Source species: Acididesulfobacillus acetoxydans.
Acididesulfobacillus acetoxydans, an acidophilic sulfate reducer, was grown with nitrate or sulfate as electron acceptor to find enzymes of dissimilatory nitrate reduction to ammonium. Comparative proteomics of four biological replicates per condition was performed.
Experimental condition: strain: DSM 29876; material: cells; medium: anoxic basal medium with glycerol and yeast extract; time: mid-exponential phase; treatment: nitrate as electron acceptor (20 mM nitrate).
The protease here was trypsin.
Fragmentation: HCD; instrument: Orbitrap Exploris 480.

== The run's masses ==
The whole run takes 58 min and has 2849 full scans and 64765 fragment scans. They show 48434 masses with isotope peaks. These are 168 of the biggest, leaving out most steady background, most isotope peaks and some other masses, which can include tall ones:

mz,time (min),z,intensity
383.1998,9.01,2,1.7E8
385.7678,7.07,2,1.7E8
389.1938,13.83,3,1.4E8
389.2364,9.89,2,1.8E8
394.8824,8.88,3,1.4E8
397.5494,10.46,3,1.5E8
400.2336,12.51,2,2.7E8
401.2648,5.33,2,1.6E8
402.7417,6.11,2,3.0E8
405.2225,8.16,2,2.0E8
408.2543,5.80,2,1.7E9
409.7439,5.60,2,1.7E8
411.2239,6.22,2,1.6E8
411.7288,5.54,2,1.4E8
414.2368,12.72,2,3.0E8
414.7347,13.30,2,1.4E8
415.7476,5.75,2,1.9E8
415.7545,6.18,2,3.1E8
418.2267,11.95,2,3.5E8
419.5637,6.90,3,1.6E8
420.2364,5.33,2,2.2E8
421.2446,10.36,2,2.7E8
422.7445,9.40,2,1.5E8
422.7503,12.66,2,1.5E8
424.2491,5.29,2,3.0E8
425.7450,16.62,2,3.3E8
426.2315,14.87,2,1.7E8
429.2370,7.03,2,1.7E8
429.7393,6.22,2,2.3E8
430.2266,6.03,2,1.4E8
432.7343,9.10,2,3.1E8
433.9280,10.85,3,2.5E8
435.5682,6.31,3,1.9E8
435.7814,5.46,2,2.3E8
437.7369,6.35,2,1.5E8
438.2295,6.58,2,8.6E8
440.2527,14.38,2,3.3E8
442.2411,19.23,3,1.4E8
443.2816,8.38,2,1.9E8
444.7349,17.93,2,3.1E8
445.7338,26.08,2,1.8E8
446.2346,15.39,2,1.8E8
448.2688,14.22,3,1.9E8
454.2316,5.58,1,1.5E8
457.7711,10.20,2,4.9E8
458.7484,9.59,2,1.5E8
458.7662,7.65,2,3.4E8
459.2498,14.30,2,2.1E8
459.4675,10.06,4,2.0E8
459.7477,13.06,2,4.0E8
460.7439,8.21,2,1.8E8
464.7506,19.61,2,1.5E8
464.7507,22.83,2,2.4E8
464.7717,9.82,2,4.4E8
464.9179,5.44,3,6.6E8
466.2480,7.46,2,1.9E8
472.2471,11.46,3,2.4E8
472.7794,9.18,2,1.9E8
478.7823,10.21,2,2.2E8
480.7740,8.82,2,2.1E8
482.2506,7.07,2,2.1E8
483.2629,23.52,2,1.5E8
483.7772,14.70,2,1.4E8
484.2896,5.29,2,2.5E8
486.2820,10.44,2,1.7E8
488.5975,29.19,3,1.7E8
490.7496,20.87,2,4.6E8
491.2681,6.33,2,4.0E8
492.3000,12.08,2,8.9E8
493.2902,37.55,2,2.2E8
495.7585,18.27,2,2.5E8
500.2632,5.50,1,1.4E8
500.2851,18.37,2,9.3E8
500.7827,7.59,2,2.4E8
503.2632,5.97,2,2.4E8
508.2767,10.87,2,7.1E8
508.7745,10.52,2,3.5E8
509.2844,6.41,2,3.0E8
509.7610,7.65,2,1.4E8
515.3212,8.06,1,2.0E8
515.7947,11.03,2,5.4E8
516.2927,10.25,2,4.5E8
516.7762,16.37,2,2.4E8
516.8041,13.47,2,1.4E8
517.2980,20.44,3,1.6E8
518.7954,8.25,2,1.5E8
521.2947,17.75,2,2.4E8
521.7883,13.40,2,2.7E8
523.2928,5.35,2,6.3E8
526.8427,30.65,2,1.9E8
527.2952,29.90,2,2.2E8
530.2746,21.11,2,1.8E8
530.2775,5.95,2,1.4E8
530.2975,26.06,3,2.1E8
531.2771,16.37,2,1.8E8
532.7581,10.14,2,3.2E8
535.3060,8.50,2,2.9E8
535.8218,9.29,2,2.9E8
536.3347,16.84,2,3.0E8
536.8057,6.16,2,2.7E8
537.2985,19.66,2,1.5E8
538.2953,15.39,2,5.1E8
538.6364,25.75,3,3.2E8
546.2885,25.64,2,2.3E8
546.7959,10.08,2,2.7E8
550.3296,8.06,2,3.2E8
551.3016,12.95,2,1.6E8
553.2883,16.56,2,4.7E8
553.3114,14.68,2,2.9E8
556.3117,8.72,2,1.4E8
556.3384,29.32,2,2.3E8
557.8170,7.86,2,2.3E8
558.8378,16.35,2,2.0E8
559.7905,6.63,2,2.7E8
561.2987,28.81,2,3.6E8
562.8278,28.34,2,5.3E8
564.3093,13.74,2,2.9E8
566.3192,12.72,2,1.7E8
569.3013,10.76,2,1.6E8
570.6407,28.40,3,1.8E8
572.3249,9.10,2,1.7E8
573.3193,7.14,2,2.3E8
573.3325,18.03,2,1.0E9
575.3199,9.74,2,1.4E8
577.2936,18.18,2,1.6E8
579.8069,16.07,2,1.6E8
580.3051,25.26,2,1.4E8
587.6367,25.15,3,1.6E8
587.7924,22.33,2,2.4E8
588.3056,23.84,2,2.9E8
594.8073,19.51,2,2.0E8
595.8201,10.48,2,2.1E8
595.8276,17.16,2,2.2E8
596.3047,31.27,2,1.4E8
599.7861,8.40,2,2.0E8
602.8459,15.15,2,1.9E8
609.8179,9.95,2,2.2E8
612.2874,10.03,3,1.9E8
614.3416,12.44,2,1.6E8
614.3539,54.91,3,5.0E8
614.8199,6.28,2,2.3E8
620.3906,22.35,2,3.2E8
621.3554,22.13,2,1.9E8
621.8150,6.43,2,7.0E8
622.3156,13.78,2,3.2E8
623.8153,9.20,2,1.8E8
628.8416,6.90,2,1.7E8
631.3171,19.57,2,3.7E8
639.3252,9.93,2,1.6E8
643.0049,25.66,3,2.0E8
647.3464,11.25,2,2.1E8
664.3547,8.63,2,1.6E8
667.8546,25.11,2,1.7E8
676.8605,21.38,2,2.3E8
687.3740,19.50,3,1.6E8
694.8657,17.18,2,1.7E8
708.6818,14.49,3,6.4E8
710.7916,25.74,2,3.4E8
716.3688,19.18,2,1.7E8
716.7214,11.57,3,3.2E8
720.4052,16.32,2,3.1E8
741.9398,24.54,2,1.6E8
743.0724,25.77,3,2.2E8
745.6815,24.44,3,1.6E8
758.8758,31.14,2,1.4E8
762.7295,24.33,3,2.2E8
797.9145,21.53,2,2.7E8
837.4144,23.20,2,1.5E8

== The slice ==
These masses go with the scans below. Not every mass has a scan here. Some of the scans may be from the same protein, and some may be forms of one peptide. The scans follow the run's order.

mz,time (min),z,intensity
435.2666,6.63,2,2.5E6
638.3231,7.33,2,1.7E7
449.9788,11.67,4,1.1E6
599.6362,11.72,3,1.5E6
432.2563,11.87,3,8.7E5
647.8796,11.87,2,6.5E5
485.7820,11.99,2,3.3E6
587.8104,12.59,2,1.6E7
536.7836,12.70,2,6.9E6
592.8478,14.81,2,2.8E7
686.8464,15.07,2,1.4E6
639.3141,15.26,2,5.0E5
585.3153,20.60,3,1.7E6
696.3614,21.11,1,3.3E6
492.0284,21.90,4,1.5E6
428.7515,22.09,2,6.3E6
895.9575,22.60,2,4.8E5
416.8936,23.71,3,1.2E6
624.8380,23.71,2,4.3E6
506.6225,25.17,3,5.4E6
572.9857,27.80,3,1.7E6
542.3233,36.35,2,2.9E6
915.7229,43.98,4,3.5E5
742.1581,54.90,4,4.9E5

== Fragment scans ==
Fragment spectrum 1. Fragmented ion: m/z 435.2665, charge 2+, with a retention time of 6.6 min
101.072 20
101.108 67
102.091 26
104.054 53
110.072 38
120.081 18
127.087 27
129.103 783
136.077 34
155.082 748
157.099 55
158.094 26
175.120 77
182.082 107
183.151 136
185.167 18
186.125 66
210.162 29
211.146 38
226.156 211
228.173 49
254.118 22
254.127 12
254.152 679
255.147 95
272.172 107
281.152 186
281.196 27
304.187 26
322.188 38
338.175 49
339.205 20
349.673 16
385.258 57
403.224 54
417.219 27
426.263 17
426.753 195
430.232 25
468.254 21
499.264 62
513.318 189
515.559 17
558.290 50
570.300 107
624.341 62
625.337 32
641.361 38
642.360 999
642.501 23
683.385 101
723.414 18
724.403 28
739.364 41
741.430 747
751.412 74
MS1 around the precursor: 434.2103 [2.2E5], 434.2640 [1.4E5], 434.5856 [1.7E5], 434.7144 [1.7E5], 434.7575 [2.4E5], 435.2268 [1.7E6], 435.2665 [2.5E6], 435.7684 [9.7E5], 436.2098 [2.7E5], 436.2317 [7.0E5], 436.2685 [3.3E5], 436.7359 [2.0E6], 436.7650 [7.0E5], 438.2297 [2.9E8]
Peak annotations: {"imm Q": 101.07, "a1": 101.11, "y1-NH3": 158.09, "y1": 175.12, "b2-H2O": 210.16, "b2-NH3": 211.15, "b2": 228.17, "y2-NH3": 255.15, "y2": 272.17, "b3-H2O": 339.21, "y3": 385.26, "precursor-H2O++": 426.26, "precursor-NH3++": 426.75, "y4": 513.32, "y5-NH3": 625.34, "y5": 642.36, "y6-H2O": 723.41, "y6-NH3": 724.40, "y6": 741.43}
Suggested sequence: KVEQLPR, 0.99
Source protein: Acetolactate synthase (DEACI_2360, A0A8S0VX83)

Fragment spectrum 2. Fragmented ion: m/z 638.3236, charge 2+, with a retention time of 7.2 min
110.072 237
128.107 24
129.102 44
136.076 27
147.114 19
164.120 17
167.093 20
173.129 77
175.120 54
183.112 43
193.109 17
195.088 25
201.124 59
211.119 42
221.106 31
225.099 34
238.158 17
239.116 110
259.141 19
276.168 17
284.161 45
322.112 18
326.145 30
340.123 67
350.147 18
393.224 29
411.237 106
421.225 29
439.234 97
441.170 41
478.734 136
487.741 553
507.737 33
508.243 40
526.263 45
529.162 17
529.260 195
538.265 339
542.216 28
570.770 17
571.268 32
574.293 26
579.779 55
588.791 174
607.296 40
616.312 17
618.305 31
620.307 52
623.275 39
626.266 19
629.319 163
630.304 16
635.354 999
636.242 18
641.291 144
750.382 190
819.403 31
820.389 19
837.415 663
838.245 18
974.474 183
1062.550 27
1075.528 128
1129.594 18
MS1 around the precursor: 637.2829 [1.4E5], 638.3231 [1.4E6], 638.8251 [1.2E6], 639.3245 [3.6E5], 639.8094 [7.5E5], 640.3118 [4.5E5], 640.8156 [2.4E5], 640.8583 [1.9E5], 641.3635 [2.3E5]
Peak annotations: {"imm H": 110.07, "imm Y": 136.08, "a2": 173.13, "y1": 175.12, "b2-H2O": 183.11, "b2": 201.12, "TH-CO internal": 211.12, "TH-H2O internal": 221.11, "HS internal": 225.10, "TH internal": 239.12, "y2-NH3": 259.14, "y2": 276.17, "b3-H2O": 284.16, "THS internal": 326.15, "a4": 411.24, "b4-H2O": 421.23, "b4": 439.23, "y8-H2O++": 478.73, "y8++": 487.74, "b5": 526.26, "y9-H2O++": 529.26, "y9++": 538.27, "y10-H2O++": 579.78, "y10++": 588.79, "precursor-H2O++": 629.32, "y5": 635.35, "b6": 641.29, "y6": 750.38, "b8-H2O": 819.40, "y7-NH3": 820.39, "b8": 837.42, "y8": 974.47, "y9": 1075.53}
Suggested sequence: VTTHSDPVYTR, 0.99
Source protein: Alanine dehydrogenase (DEACI_2540, A0A8S0WGR0)

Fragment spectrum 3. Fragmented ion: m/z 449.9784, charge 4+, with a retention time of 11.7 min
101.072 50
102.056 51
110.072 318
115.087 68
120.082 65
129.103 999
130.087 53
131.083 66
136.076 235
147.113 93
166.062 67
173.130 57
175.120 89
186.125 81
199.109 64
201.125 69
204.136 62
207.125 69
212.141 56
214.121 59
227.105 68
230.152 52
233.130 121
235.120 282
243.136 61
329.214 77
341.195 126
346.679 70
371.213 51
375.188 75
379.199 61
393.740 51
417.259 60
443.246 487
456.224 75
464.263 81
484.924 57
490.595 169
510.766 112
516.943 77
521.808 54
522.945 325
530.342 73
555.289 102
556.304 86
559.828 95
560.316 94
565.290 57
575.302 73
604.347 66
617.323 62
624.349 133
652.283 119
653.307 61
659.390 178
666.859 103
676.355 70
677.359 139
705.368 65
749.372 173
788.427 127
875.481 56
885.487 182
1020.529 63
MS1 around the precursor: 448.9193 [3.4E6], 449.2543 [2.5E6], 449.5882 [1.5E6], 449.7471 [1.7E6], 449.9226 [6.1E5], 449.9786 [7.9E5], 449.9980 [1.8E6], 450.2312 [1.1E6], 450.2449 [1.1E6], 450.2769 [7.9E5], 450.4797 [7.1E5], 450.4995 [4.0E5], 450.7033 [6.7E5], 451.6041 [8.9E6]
Peak annotations: {"imm E": 102.06, "y1-H2O": 129.10, "y1-NH3": 130.09, "a2": 131.08, "imm Y": 136.08, "y1": 147.11, "KYS internal": 379.20, "y3": 417.26, "y7++": 443.25, "y4": 530.34, "y5": 659.39, "y6": 788.43, "y7": 885.49}
Suggested sequence: TGDKYSPYPEEINRK, 0.99
Source protein: UDP-N-acetylglucosamine 2-epimerase (non-hydrolyzing) (DEACI_0363, A0A8S0XAE5)
Another precursor seems to contribute: TKPHVNVGTIGHVDHGK (4+, m/z 449.75): y2 204.14, b2 230.15, y3 341.20, y4 456.22, b4 464.26, y5 555.29, y7 749.37, y10 1020.53

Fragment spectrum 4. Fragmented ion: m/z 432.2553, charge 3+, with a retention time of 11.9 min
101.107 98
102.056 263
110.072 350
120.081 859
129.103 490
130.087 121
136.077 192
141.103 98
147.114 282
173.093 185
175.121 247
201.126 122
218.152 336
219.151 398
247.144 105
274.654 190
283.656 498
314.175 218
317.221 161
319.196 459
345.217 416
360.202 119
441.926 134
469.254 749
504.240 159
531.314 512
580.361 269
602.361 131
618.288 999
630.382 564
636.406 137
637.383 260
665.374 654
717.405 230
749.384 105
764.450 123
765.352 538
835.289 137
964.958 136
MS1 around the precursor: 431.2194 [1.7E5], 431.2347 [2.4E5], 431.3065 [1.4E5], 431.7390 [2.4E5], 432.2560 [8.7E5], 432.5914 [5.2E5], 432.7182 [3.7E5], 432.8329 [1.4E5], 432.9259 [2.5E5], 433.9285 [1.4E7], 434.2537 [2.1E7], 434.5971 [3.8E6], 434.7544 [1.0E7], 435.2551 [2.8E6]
Peak annotations: {"imm K": 101.11, "y1-H2O": 129.10, "y1-NH3": 130.09, "y1": 147.11, "y2-NH3": 201.13, "y2": 218.15, "b6-H2O++": 274.65, "b6++": 283.66, "VVD internal": 314.18, "y3": 317.22, "b5": 469.25, "y5": 531.31, "y6": 630.38, "a7": 637.38, "b7": 665.37, "b8": 764.45}
Suggested sequence: TGRPGPVVVDVAK, 0.99
Source protein: Acetolactate synthase (DEACI_2360, A0A8S0VX83)

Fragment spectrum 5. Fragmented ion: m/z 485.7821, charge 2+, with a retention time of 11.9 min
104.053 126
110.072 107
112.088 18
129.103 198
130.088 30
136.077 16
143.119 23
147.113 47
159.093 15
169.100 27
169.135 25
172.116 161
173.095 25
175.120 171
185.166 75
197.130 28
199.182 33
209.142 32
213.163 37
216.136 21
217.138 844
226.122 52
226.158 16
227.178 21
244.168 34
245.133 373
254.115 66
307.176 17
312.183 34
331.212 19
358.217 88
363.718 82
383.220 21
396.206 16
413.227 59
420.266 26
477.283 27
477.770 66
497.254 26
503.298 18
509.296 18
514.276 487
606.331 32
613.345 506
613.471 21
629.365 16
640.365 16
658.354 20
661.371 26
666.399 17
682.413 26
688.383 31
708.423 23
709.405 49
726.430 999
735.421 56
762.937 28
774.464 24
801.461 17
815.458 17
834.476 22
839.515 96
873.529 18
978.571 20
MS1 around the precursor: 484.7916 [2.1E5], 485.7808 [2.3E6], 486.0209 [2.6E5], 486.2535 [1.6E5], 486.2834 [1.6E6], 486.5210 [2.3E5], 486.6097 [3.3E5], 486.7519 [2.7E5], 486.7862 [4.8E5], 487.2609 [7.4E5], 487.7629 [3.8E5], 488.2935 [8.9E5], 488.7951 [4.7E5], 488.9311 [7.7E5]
Peak annotations: {"imm M": 104.05, "imm H": 110.07, "imm R-NH3": 112.09, "y1": 175.12, "LV-CO internal": 185.17, "IL-CO internal": 199.18, "LV internal": 213.16, "a2": 217.14, "IL internal": 227.18, "b2": 245.13, "y5++": 307.18, "y2": 312.18, "b3": 358.22, "y6++": 363.72, "y3": 413.23, "y4-NH3": 497.25, "y4": 514.28, "y5": 613.35, "y6-H2O": 708.42, "y6-NH3": 709.41, "y6": 726.43, "y7": 839.52}
Suggested sequence: MILVTTHR, 0.99
Source protein: UDP-N-acetylglucosamine 2-epimerase (non-hydrolyzing) (DEACI_0363, A0A8S0XAE5)

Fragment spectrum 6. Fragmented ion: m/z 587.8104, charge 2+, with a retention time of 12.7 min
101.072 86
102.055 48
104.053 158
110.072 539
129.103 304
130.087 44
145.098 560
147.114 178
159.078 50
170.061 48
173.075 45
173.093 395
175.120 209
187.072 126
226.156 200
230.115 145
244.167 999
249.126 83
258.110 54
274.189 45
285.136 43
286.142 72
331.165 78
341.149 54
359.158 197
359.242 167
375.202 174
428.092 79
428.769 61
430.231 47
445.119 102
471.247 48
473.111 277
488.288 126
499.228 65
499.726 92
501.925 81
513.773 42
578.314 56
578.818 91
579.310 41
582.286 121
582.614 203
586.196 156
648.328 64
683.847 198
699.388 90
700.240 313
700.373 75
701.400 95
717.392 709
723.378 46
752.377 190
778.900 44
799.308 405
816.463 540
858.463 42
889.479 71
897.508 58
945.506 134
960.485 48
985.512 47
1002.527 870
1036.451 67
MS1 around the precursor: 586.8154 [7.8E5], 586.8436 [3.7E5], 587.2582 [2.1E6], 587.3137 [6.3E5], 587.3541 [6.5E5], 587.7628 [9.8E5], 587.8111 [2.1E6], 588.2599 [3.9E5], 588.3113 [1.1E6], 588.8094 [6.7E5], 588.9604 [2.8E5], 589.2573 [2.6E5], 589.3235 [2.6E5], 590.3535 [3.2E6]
Peak annotations: {"imm Q": 101.07, "imm E": 102.06, "a2": 145.10, "GE-CO internal": 159.08, "b2": 173.09, "y1": 175.12, "GE internal": 187.07, "b3": 230.12, "AGE internal": 258.11, "GEV internal": 286.14, "a4": 331.17, "b4-H2O": 341.15, "b4": 359.16, "y3": 375.20, "y4": 488.29, "y6-H2O": 699.39, "y6-NH3": 700.37, "y6": 717.39, "y7": 816.46, "y8": 945.51, "y9": 1002.53}
Suggested sequence: TAGEVQTLAER, 0.99
Source protein: Acetolactate synthase (DEACI_2360, A0A8S0VX83)

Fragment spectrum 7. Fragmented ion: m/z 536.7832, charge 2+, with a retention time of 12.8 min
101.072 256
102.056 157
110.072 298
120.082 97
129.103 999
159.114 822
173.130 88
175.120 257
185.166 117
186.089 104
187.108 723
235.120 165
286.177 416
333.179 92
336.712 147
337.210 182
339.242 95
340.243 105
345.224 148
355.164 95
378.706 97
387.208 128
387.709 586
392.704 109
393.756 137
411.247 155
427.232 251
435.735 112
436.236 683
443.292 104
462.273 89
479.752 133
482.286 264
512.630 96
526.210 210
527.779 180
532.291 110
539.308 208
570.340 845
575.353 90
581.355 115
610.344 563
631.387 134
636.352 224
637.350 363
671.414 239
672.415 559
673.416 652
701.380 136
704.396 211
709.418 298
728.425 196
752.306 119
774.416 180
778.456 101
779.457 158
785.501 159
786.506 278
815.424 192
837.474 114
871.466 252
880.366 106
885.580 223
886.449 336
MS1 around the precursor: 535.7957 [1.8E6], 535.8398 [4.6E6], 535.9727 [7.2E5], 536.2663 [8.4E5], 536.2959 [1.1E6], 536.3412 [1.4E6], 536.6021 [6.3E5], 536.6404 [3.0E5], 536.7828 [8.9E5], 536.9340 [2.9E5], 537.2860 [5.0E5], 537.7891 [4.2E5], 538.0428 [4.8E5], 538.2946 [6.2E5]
Peak annotations: {"a2": 159.11, "y1": 175.12, "b2": 187.11, "y3": 345.22, "b4-NH3": 355.16, "precursor-H2O++": 527.78, "y6": 570.34, "y7": 701.38, "y8": 815.42, "y9": 886.45}
Suggested sequence: SVANMPGAVAR, 0.99
Source protein: Alanine dehydrogenase (DEACI_2540, A0A8S0WGR0)

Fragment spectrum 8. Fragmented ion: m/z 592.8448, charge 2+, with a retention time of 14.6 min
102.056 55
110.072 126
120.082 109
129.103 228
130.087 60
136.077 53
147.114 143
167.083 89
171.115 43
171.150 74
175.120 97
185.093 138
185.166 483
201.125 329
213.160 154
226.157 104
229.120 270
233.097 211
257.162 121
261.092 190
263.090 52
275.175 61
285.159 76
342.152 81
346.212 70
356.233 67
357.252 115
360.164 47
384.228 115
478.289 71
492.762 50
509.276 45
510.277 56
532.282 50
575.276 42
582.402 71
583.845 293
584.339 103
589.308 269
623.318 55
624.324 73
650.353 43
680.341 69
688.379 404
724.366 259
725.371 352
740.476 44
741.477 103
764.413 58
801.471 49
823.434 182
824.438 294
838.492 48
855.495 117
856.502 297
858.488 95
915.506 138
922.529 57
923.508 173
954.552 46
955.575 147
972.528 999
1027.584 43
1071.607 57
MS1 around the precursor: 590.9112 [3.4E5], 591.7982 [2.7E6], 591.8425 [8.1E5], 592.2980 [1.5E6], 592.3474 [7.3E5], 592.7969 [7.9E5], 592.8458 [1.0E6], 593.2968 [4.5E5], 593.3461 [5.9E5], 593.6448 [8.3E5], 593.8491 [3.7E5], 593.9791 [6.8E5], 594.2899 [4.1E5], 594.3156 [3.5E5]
Peak annotations: {"y1": 175.12, "a2": 185.17, "b2": 213.16, "GGGI internal": 285.16, "a5": 356.23, "b5": 384.23, "y5": 532.28, "precursor-H2O++": 583.85, "precursor-NH3++": 584.34, "y6": 589.31, "y7": 688.38, "y8": 801.47, "y9": 858.49, "y10": 915.51, "y11": 972.53, "y12": 1071.61}
Suggested sequence: IVGGGIVGTNAAR, 0.99
Source protein: Alanine dehydrogenase (DEACI_2540, A0A8S0WGR0)

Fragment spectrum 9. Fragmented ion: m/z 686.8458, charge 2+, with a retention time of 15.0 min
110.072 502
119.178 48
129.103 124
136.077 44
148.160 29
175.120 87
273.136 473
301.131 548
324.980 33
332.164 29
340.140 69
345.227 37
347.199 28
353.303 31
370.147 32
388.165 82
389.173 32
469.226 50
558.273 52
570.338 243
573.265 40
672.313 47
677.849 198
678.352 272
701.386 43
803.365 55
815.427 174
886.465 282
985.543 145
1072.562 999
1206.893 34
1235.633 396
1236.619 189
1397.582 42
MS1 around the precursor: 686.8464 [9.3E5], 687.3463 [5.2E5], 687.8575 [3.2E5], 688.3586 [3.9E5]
Compared with scan 7, this peptide measures about 300.13 Da heavier. The peaks in common include scan 7's y1, y3, y6, y7, y8 and y9.
Peak annotations: {"imm H": 110.07, "imm Y": 136.08, "y1": 175.12, "a2": 273.14, "b2": 301.13, "y3": 345.23, "b3-H2O": 370.15, "b3": 388.17, "b4-H2O": 469.23, "b5": 558.27, "y6": 570.34, "b6": 672.31, "precursor-H2O++": 677.85, "precursor-H2O++ 13C": 678.35, "y7": 701.39, "b7": 803.37, "y8": 815.43, "y9": 886.47, "y10": 985.54, "y11": 1072.56, "y12": 1235.63}
Suggested sequence: HYSVANMPGAVAR, 0.99
Source protein: Alanine dehydrogenase (DEACI_2540, A0A8S0WGR0)

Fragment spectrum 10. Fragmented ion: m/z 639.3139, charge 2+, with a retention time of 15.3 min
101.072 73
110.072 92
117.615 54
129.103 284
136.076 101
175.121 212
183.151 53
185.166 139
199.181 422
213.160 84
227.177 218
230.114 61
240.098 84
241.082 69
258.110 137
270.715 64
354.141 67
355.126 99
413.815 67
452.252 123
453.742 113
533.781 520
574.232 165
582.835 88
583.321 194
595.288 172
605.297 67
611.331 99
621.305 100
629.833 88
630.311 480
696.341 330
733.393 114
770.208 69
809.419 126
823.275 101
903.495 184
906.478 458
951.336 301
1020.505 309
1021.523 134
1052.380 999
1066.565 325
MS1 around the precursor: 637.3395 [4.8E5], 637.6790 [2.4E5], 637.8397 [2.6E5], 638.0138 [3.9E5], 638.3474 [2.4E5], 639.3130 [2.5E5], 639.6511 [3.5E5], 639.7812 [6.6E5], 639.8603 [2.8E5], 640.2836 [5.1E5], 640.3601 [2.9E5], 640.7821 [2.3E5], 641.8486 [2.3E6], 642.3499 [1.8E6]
Peak annotations: {"a1": 101.07, "imm Y": 136.08, "y1": 175.12, "a2": 230.11, "b2-H2O": 240.10, "b2-NH3": 241.08, "b2": 258.11, "b3-H2O": 354.14, "b3-NH3": 355.13, "y7++": 453.74, "y4": 595.29, "precursor-H2O++": 630.31, "y5": 696.34, "y6": 809.42, "y7": 906.48, "y8": 1020.51}
Suggested sequence: QENPLTYEQR, 0.99
Source protein: Acetolactate synthase (DEACI_2360, A0A8S0VX83)

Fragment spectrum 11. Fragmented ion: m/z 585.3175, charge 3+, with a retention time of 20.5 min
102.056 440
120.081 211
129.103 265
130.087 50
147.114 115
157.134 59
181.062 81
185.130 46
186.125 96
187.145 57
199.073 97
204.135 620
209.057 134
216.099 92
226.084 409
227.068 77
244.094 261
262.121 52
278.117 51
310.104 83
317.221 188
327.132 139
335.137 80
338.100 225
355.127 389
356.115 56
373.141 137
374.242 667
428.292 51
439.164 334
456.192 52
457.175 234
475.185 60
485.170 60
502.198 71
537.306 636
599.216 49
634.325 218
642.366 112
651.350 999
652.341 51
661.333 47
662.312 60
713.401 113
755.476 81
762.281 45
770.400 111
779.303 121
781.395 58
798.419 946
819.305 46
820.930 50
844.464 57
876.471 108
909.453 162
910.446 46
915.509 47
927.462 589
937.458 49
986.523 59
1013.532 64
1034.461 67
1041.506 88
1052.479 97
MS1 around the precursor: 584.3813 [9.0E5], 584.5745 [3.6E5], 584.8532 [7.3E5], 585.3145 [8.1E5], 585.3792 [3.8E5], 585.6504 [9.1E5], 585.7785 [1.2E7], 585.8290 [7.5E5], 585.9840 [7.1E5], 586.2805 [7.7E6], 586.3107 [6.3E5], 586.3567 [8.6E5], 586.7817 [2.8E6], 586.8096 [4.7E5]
Peak annotations: {"a2": 187.15, "y6": 642.37, "y7": 713.40, "y15++": 770.40, "y16++": 820.93, "y8": 876.47, "y9": 1013.53}
Suggested sequence: LTGALADVHYAPTPTAR, 0.90
Source protein: UDP-N-acetylglucosamine 2-epimerase (non-hydrolyzing) (DEACI_0363, A0A8S0XAE5)
Another precursor seems to contribute: ENEFNYGLGK (2+, m/z 585.78): y1 147.11, y2 204.14, b2 244.09, y3 317.22, b3 373.14, y4 374.24, y5 537.31, y6 651.35, y7 798.42, y9 1041.51

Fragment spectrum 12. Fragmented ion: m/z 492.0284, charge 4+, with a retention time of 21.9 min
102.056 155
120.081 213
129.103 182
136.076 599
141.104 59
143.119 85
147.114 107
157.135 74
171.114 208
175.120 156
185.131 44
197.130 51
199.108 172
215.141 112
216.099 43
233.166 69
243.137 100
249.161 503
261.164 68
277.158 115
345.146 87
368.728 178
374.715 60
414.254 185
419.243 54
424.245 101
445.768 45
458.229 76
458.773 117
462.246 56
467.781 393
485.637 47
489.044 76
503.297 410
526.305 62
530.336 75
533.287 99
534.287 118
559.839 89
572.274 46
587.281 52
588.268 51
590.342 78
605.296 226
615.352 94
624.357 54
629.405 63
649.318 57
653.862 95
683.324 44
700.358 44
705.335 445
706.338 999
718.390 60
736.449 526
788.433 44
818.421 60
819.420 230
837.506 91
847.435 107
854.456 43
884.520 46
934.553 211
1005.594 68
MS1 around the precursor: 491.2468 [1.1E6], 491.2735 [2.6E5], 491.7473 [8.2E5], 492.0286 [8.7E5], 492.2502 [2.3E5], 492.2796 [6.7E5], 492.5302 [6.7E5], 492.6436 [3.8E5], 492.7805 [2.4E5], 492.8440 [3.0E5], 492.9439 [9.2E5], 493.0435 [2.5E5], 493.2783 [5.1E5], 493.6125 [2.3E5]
Peak annotations: nothing assigned
Suggested sequence: unidentified

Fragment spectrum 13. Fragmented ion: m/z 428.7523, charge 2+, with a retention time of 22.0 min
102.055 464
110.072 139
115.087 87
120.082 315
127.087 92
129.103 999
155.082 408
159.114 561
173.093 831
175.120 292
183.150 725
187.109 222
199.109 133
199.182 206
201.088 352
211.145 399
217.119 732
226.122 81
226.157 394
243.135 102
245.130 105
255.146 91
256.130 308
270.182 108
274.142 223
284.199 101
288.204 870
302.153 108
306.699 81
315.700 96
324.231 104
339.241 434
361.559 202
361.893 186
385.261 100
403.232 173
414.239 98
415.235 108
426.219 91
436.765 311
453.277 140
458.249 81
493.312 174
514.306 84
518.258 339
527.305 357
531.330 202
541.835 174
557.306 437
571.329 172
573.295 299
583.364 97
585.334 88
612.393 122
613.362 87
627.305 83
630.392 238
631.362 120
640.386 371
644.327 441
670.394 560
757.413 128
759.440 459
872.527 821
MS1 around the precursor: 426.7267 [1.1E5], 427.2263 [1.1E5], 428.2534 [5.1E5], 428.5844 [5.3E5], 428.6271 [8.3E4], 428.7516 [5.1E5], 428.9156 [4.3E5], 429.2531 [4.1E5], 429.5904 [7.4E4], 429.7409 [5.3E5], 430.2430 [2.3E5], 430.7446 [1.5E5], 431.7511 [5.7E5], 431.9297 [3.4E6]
Peak annotations: {"a2": 159.11, "y1": 175.12, "b2": 187.11, "y2-NH3": 255.15, "y3": 385.26, "y5": 557.31, "b6": 585.33, "y6": 670.39}
Suggested sequence: SVLGDLPR, 0.90
Source protein: UDP-N-acetylglucosamine 2-epimerase (non-hydrolyzing) (DEACI_0363, A0A8S0XAE5)
Another precursor seems to contribute: AEPILEVKDLR (3+, m/z 428.25): b2 201.09, y2 288.20, y3 403.23, y4 531.33, y6 759.44, y7 872.53

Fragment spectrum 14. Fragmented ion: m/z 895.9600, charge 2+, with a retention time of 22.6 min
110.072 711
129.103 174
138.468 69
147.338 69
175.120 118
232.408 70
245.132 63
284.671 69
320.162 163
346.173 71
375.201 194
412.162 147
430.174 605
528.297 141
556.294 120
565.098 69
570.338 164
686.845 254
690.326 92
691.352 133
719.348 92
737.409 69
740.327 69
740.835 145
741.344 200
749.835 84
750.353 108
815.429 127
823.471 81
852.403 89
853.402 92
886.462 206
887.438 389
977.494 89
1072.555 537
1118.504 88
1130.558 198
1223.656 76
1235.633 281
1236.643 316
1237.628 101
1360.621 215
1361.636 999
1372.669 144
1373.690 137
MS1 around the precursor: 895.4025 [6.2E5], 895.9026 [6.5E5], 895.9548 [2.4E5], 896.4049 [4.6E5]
Compared with scan 9, this peptide measures about 418.23 Da heavier. Recurring here: that scan's y1, y6, y8, y9, y11 and y12. Moved by the same mass: scan 9's b2 to 719.35 (b6 here).
Peak annotations: {"imm H": 110.07, "y1": 175.12, "b3": 320.16, "a5": 528.30, "b5": 556.29, "y6": 570.34, "y13++": 686.85, "b6": 719.35, "y8": 815.43, "y9": 886.46, "precursor-NH3++": 887.44, "y11": 1072.56, "y12": 1235.63, "y12 13C": 1236.64, "y13": 1372.67}
Suggested sequence: YGVVHYSVANMPGAVAR, 0.99
Source protein: Alanine dehydrogenase (DEACI_2540, A0A8S0WGR0)

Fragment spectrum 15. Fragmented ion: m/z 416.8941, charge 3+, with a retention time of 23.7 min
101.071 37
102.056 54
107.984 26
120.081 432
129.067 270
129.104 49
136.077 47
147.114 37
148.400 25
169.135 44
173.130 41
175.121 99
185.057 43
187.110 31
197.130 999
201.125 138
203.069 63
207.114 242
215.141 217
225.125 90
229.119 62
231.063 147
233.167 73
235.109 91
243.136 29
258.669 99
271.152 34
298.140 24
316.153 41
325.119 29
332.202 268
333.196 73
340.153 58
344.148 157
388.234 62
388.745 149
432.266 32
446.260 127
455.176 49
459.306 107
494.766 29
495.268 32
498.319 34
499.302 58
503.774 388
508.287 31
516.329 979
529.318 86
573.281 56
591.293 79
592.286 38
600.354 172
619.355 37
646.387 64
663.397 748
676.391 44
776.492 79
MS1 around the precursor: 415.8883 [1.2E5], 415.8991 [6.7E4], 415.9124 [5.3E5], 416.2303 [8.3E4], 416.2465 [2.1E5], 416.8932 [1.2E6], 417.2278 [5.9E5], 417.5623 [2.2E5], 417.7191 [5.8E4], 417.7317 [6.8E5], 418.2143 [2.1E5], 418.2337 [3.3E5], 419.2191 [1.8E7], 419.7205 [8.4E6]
Peak annotations: {"a1": 102.06, "imm F": 120.08, "y1-H2O": 129.10, "y1": 147.11, "ID-CO internal": 201.13, "DD-CO internal": 203.07, "a2": 215.14, "b2-H2O": 225.13, "ID internal": 229.12, "DD internal": 231.06, "b2": 243.14, "y5++": 258.67, "GGR internal": 271.15, "y6++": 332.20, "b3-H2O": 340.15, "IDD internal": 344.15, "y7++": 388.75, "y8++": 446.26, "b4-H2O": 455.18, "y4": 459.31, "y9-H2O++": 494.77, "y9-H2O++ 13C": 495.27, "y5-NH3": 499.30, "y9++": 503.77, "y5": 516.33, "y6": 663.40, "y7": 776.49}
Suggested sequence: EIDDLFGGRVK, 0.99
Source protein: Alanine dehydrogenase (DEACI_2540, A0A8S0WGR0)

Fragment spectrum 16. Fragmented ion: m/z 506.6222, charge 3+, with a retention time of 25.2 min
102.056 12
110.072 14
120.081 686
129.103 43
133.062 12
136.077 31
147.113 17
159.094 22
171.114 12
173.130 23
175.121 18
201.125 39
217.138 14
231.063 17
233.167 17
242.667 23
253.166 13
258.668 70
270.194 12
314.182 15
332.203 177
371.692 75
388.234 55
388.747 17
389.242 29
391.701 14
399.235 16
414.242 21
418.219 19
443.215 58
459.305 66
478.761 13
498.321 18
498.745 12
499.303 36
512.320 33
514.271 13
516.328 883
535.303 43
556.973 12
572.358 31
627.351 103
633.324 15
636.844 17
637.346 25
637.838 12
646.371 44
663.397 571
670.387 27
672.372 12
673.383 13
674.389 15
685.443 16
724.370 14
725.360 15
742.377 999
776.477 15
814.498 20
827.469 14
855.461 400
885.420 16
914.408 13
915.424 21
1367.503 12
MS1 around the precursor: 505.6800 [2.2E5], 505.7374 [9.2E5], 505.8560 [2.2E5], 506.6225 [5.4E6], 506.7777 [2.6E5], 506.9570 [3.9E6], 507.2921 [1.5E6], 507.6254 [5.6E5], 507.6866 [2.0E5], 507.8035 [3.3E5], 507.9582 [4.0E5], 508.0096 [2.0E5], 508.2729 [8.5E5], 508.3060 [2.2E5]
Against scan 15, the neutral mass is about 269.18 Da heavier. Shared peaks include that scan's y1, y4, y5, y5++, y6, y6++, y7 and y7++. Shifted by that mass: scan 15's b2 to 512.32 (b4 here).
Peak annotations: {"imm E": 102.06, "imm F": 120.08, "y1-H2O": 129.10, "y1": 147.11, "DD internal": 231.06, "b2-NH3": 253.17, "y5++": 258.67, "b2": 270.19, "b5++": 314.18, "y6++": 332.20, "b6++": 371.69, "y7++": 388.75, "b3": 399.24, "FGGR internal": 418.22, "y4": 459.31, "y5-NH3": 499.30, "b4": 512.32, "y5": 516.33, "b5": 627.35, "b11++": 636.84, "b11++ 13C": 637.35, "y6-NH3": 646.37, "y6": 663.40, "b6-H2O": 724.37, "b6-NH3": 725.36, "b6": 742.38, "y7": 776.48, "a7": 827.47, "b7": 855.46}
Suggested sequence: LREIDDLFGGRVK, 0.99
Source protein: Alanine dehydrogenase (DEACI_2540, A0A8S0WGR0)

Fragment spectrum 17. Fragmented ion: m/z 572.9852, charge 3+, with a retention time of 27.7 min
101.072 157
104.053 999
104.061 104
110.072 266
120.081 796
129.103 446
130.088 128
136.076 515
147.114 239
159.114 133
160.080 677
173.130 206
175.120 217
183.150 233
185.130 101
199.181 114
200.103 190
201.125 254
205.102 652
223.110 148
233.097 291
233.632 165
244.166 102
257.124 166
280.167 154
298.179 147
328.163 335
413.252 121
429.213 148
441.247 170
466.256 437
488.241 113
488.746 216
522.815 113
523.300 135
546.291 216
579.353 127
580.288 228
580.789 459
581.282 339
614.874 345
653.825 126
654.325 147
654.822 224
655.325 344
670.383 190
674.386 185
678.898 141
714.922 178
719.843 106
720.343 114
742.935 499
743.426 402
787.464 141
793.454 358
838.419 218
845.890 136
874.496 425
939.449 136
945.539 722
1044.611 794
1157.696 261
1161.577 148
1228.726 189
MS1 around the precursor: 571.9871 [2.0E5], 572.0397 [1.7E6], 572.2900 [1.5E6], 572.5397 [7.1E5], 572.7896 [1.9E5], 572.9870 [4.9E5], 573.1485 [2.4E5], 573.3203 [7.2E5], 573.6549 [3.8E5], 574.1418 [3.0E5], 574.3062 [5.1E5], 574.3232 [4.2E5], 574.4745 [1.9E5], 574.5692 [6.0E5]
Peak annotations: {"imm Q": 101.07, "imm M": 104.05, "y1-H2O": 129.10, "y1-NH3": 130.09, "y1": 147.11, "SL-CO internal": 173.13, "AI internal": 185.13, "AQ internal": 200.10, "SL internal": 201.13, "a2": 205.10, "b2": 233.10, "GAQ internal": 257.12, "GAQA internal": 328.16, "KNEG internal": 429.21, "y10++": 522.82, "y5": 546.29, "y11++": 579.35, "y12++": 614.87, "b7-H2O": 655.33, "y13-NH3++": 670.38, "y6": 674.39, "y13++": 678.90, "y15++": 742.94, "y7": 787.46, "y16++": 793.45, "y8": 874.50, "y9": 945.54, "y10": 1044.61, "y11": 1157.70, "y12": 1228.73}
Suggested sequence: MTGAQAIVASLKNEGVK, 0.99
Source protein: Acetolactate synthase (DEACI_2360, A0A8S0VX83)

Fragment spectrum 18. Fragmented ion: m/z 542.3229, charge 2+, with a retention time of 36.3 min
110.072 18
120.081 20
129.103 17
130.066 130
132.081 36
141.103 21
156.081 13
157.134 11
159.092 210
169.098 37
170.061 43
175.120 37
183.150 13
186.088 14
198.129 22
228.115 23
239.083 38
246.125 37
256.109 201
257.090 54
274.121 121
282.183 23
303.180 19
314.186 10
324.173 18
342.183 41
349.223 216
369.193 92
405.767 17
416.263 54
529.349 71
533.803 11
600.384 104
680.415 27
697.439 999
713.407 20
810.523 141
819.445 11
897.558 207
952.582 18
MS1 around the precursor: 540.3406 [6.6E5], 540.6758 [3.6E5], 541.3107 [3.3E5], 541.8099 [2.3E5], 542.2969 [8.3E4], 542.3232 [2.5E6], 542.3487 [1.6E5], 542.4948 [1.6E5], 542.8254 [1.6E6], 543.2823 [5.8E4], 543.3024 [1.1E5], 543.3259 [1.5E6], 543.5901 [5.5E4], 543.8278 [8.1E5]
Peak annotations: {"PA-CO internal": 141.10, "imm W": 159.09, "PA internal": 169.10, "y1": 175.12, "a2": 246.13, "b2-H2O": 256.11, "b2": 274.12, "LPA internal": 282.18, "y2": 303.18, "y6++": 349.22, "b3-H2O": 369.19, "y7++": 405.77, "y3": 416.26, "y4": 529.35, "y5": 600.38, "y6-NH3": 680.42, "y6": 697.44, "y7": 810.52, "y8": 897.56}
Suggested sequence: WSLPALLQR, 0.99
Source protein: Acetolactate synthase (DEACI_2360, A0A8S0VX83)

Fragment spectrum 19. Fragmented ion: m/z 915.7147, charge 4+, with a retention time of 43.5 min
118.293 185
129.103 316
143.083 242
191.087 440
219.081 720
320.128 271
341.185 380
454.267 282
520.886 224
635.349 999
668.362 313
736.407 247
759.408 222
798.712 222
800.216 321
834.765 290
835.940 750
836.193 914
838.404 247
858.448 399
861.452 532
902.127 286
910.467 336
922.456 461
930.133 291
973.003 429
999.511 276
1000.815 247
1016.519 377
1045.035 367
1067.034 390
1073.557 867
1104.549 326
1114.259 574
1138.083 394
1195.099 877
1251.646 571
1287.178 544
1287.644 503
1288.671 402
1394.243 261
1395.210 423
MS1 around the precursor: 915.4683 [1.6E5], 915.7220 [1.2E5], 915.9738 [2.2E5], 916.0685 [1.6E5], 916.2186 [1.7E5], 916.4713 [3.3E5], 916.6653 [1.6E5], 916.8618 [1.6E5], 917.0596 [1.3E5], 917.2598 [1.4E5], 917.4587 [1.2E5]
Peak annotations: {"a2": 191.09, "b2": 219.08, "b3": 320.13, "PGSV internal": 341.19, "PGSVI internal": 454.27, "y5": 635.35, "y26+++": 930.13, "y17++": 973.00, "y18++": 1016.52, "y19++": 1045.04, "y20++": 1073.56, "y32+++": 1114.26, "y21++": 1138.08, "y24++": 1287.64}
Suggested sequence: SMTPGSVIVDVAIDQ[Deamidated]GGSIATIDRVTTHSDPVYTR, 0.40 or SMTPGSVIVDVAIDQGGSIATIDRVTTHSDPVYTR selected as M+1, 0.30 or anything else, 0.30
Source protein: Alanine dehydrogenase (DEACI_2540, A0A8S0WGR0), if the peptide is right

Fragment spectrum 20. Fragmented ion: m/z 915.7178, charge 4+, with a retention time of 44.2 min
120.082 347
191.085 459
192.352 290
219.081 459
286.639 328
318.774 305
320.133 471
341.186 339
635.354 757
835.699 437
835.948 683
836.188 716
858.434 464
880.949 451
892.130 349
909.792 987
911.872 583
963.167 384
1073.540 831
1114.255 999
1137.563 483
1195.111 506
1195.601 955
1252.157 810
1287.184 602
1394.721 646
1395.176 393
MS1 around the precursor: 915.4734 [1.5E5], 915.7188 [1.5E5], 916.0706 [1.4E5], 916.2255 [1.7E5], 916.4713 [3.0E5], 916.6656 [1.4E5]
Peak annotations: {"a2": 191.09, "b2": 219.08, "b3": 320.13, "y5": 635.35, "y24+++": 858.43, "y15++": 880.95, "y20++": 1073.54, "y21++": 1137.56, "y22++": 1195.11}
Suggested sequence: SMTPGSVIVDVAIDQGGSIATIDRVTTHSDPVYTR selected as M+1, 0.30 or SMTPGSVIVDVAIDQ[Deamidated]GGSIATIDRVTTHSDPVYTR, 0.25 or anything else, 0.45
Source protein: Alanine dehydrogenase (DEACI_2540, A0A8S0WGR0), if the peptide is right

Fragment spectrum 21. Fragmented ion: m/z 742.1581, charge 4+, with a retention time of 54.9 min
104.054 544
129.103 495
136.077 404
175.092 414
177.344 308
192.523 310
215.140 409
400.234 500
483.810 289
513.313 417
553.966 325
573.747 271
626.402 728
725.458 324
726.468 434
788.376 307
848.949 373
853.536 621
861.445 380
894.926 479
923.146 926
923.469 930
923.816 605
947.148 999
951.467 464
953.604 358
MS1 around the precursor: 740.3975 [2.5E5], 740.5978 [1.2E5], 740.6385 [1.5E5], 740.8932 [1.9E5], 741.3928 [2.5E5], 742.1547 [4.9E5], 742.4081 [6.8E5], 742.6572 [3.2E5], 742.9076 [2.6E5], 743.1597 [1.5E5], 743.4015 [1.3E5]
Peak annotations: {"imm M": 104.05, "imm Y": 136.08, "b2": 215.14, "y4": 400.23, "y5": 513.31, "y6": 626.40, "y7": 725.46, "y9": 853.54}
Suggested sequence: TLMSNAYNLAHSVAQADLLVGAVLIPGAR, 0.60 or anything else, 0.40
Source protein: Alanine dehydrogenase (DEACI_2540, A0A8S0WGR0), if the peptide is right

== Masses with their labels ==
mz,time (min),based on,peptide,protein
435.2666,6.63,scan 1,KVEQLPR,Acetolactate synthase (A0A8S0VX83)
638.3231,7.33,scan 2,VTTHSDPVYTR,Alanine dehydrogenase (A0A8S0WGR0)
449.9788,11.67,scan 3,TGDKYSPYPEEINRK,UDP-N-acetylglucosamine 2-epimerase (non-hydrolyzing) (A0A8S0XAE5)
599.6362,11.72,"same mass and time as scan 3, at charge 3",TGDKYSPYPEEINRK,UDP-N-acetylglucosamine 2-epimerase (non-hydrolyzing) (A0A8S0XAE5)
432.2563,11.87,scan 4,TGRPGPVVVDVAK,Acetolactate synthase (A0A8S0VX83)
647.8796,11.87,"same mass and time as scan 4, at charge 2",TGRPGPVVVDVAK,Acetolactate synthase (A0A8S0VX83)
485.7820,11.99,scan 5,MILVTTHR,UDP-N-acetylglucosamine 2-epimerase (non-hydrolyzing) (A0A8S0XAE5)
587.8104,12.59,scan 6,TAGEVQTLAER,Acetolactate synthase (A0A8S0VX83)
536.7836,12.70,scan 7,SVANMPGAVAR,Alanine dehydrogenase (A0A8S0WGR0)
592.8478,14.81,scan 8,IVGGGIVGTNAAR,Alanine dehydrogenase (A0A8S0WGR0)
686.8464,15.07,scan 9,HYSVANMPGAVAR,Alanine dehydrogenase (A0A8S0WGR0)
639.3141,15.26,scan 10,QENPLTYEQR,Acetolactate synthase (A0A8S0VX83)
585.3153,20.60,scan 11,LTGALADVHYAPTPTAR,UDP-N-acetylglucosamine 2-epimerase (non-hydrolyzing) (A0A8S0XAE5)
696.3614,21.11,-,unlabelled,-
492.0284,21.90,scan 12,unlabelled,-
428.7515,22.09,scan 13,SVLGDLPR,UDP-N-acetylglucosamine 2-epimerase (non-hydrolyzing) (A0A8S0XAE5)
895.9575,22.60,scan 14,YGVVHYSVANMPGAVAR,Alanine dehydrogenase (A0A8S0WGR0)
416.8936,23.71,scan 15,EIDDLFGGRVK,Alanine dehydrogenase (A0A8S0WGR0)
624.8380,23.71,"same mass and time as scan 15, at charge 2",EIDDLFGGRVK,Alanine dehydrogenase (A0A8S0WGR0)
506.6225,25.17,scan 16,LREIDDLFGGRVK,Alanine dehydrogenase (A0A8S0WGR0)
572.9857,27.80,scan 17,MTGAQAIVASLKNEGVK,Acetolactate synthase (A0A8S0VX83)
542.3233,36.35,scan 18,WSLPALLQR,Acetolactate synthase (A0A8S0VX83)
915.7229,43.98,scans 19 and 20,SMTPGSVIVDVAIDQ[Deamidated]GGSIATIDRVTTHSDPVYTR (only a guess),"Alanine dehydrogenase (A0A8S0WGR0), if the peptide is right"
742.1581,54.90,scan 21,TLMSNAYNLAHSVAQADLLVGAVLIPGAR (uncertain),"Alanine dehydrogenase (A0A8S0WGR0), if the peptide is right"

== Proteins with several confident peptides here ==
- Scans 1, 4, 6, 10, 17 and 18: 6 peptides of Acetolactate synthase (DEACI_2360, A0A8S0VX83). These scans cover residues 3-19, 132-138, 149-161, 218-228, 322-330 and 355-364 of its 564 residues.
- Scans 2, 7, 8, 9, 14, 15 and 16: 7 peptides of Alanine dehydrogenase (DEACI_2540, A0A8S0WGR0). These scans cover residues 172-184, 203-215 and 280-307 of its 371 residues. Scans 19, 20 and 21 may belong here too.
- Scans 3, 5, 11 and 13: 4 peptides of UDP-N-acetylglucosamine 2-epimerase (non-hydrolyzing) (DEACI_0363, A0A8S0XAE5). These scans cover residues 126-157, 208-215 and 258-265 of its 381 residues.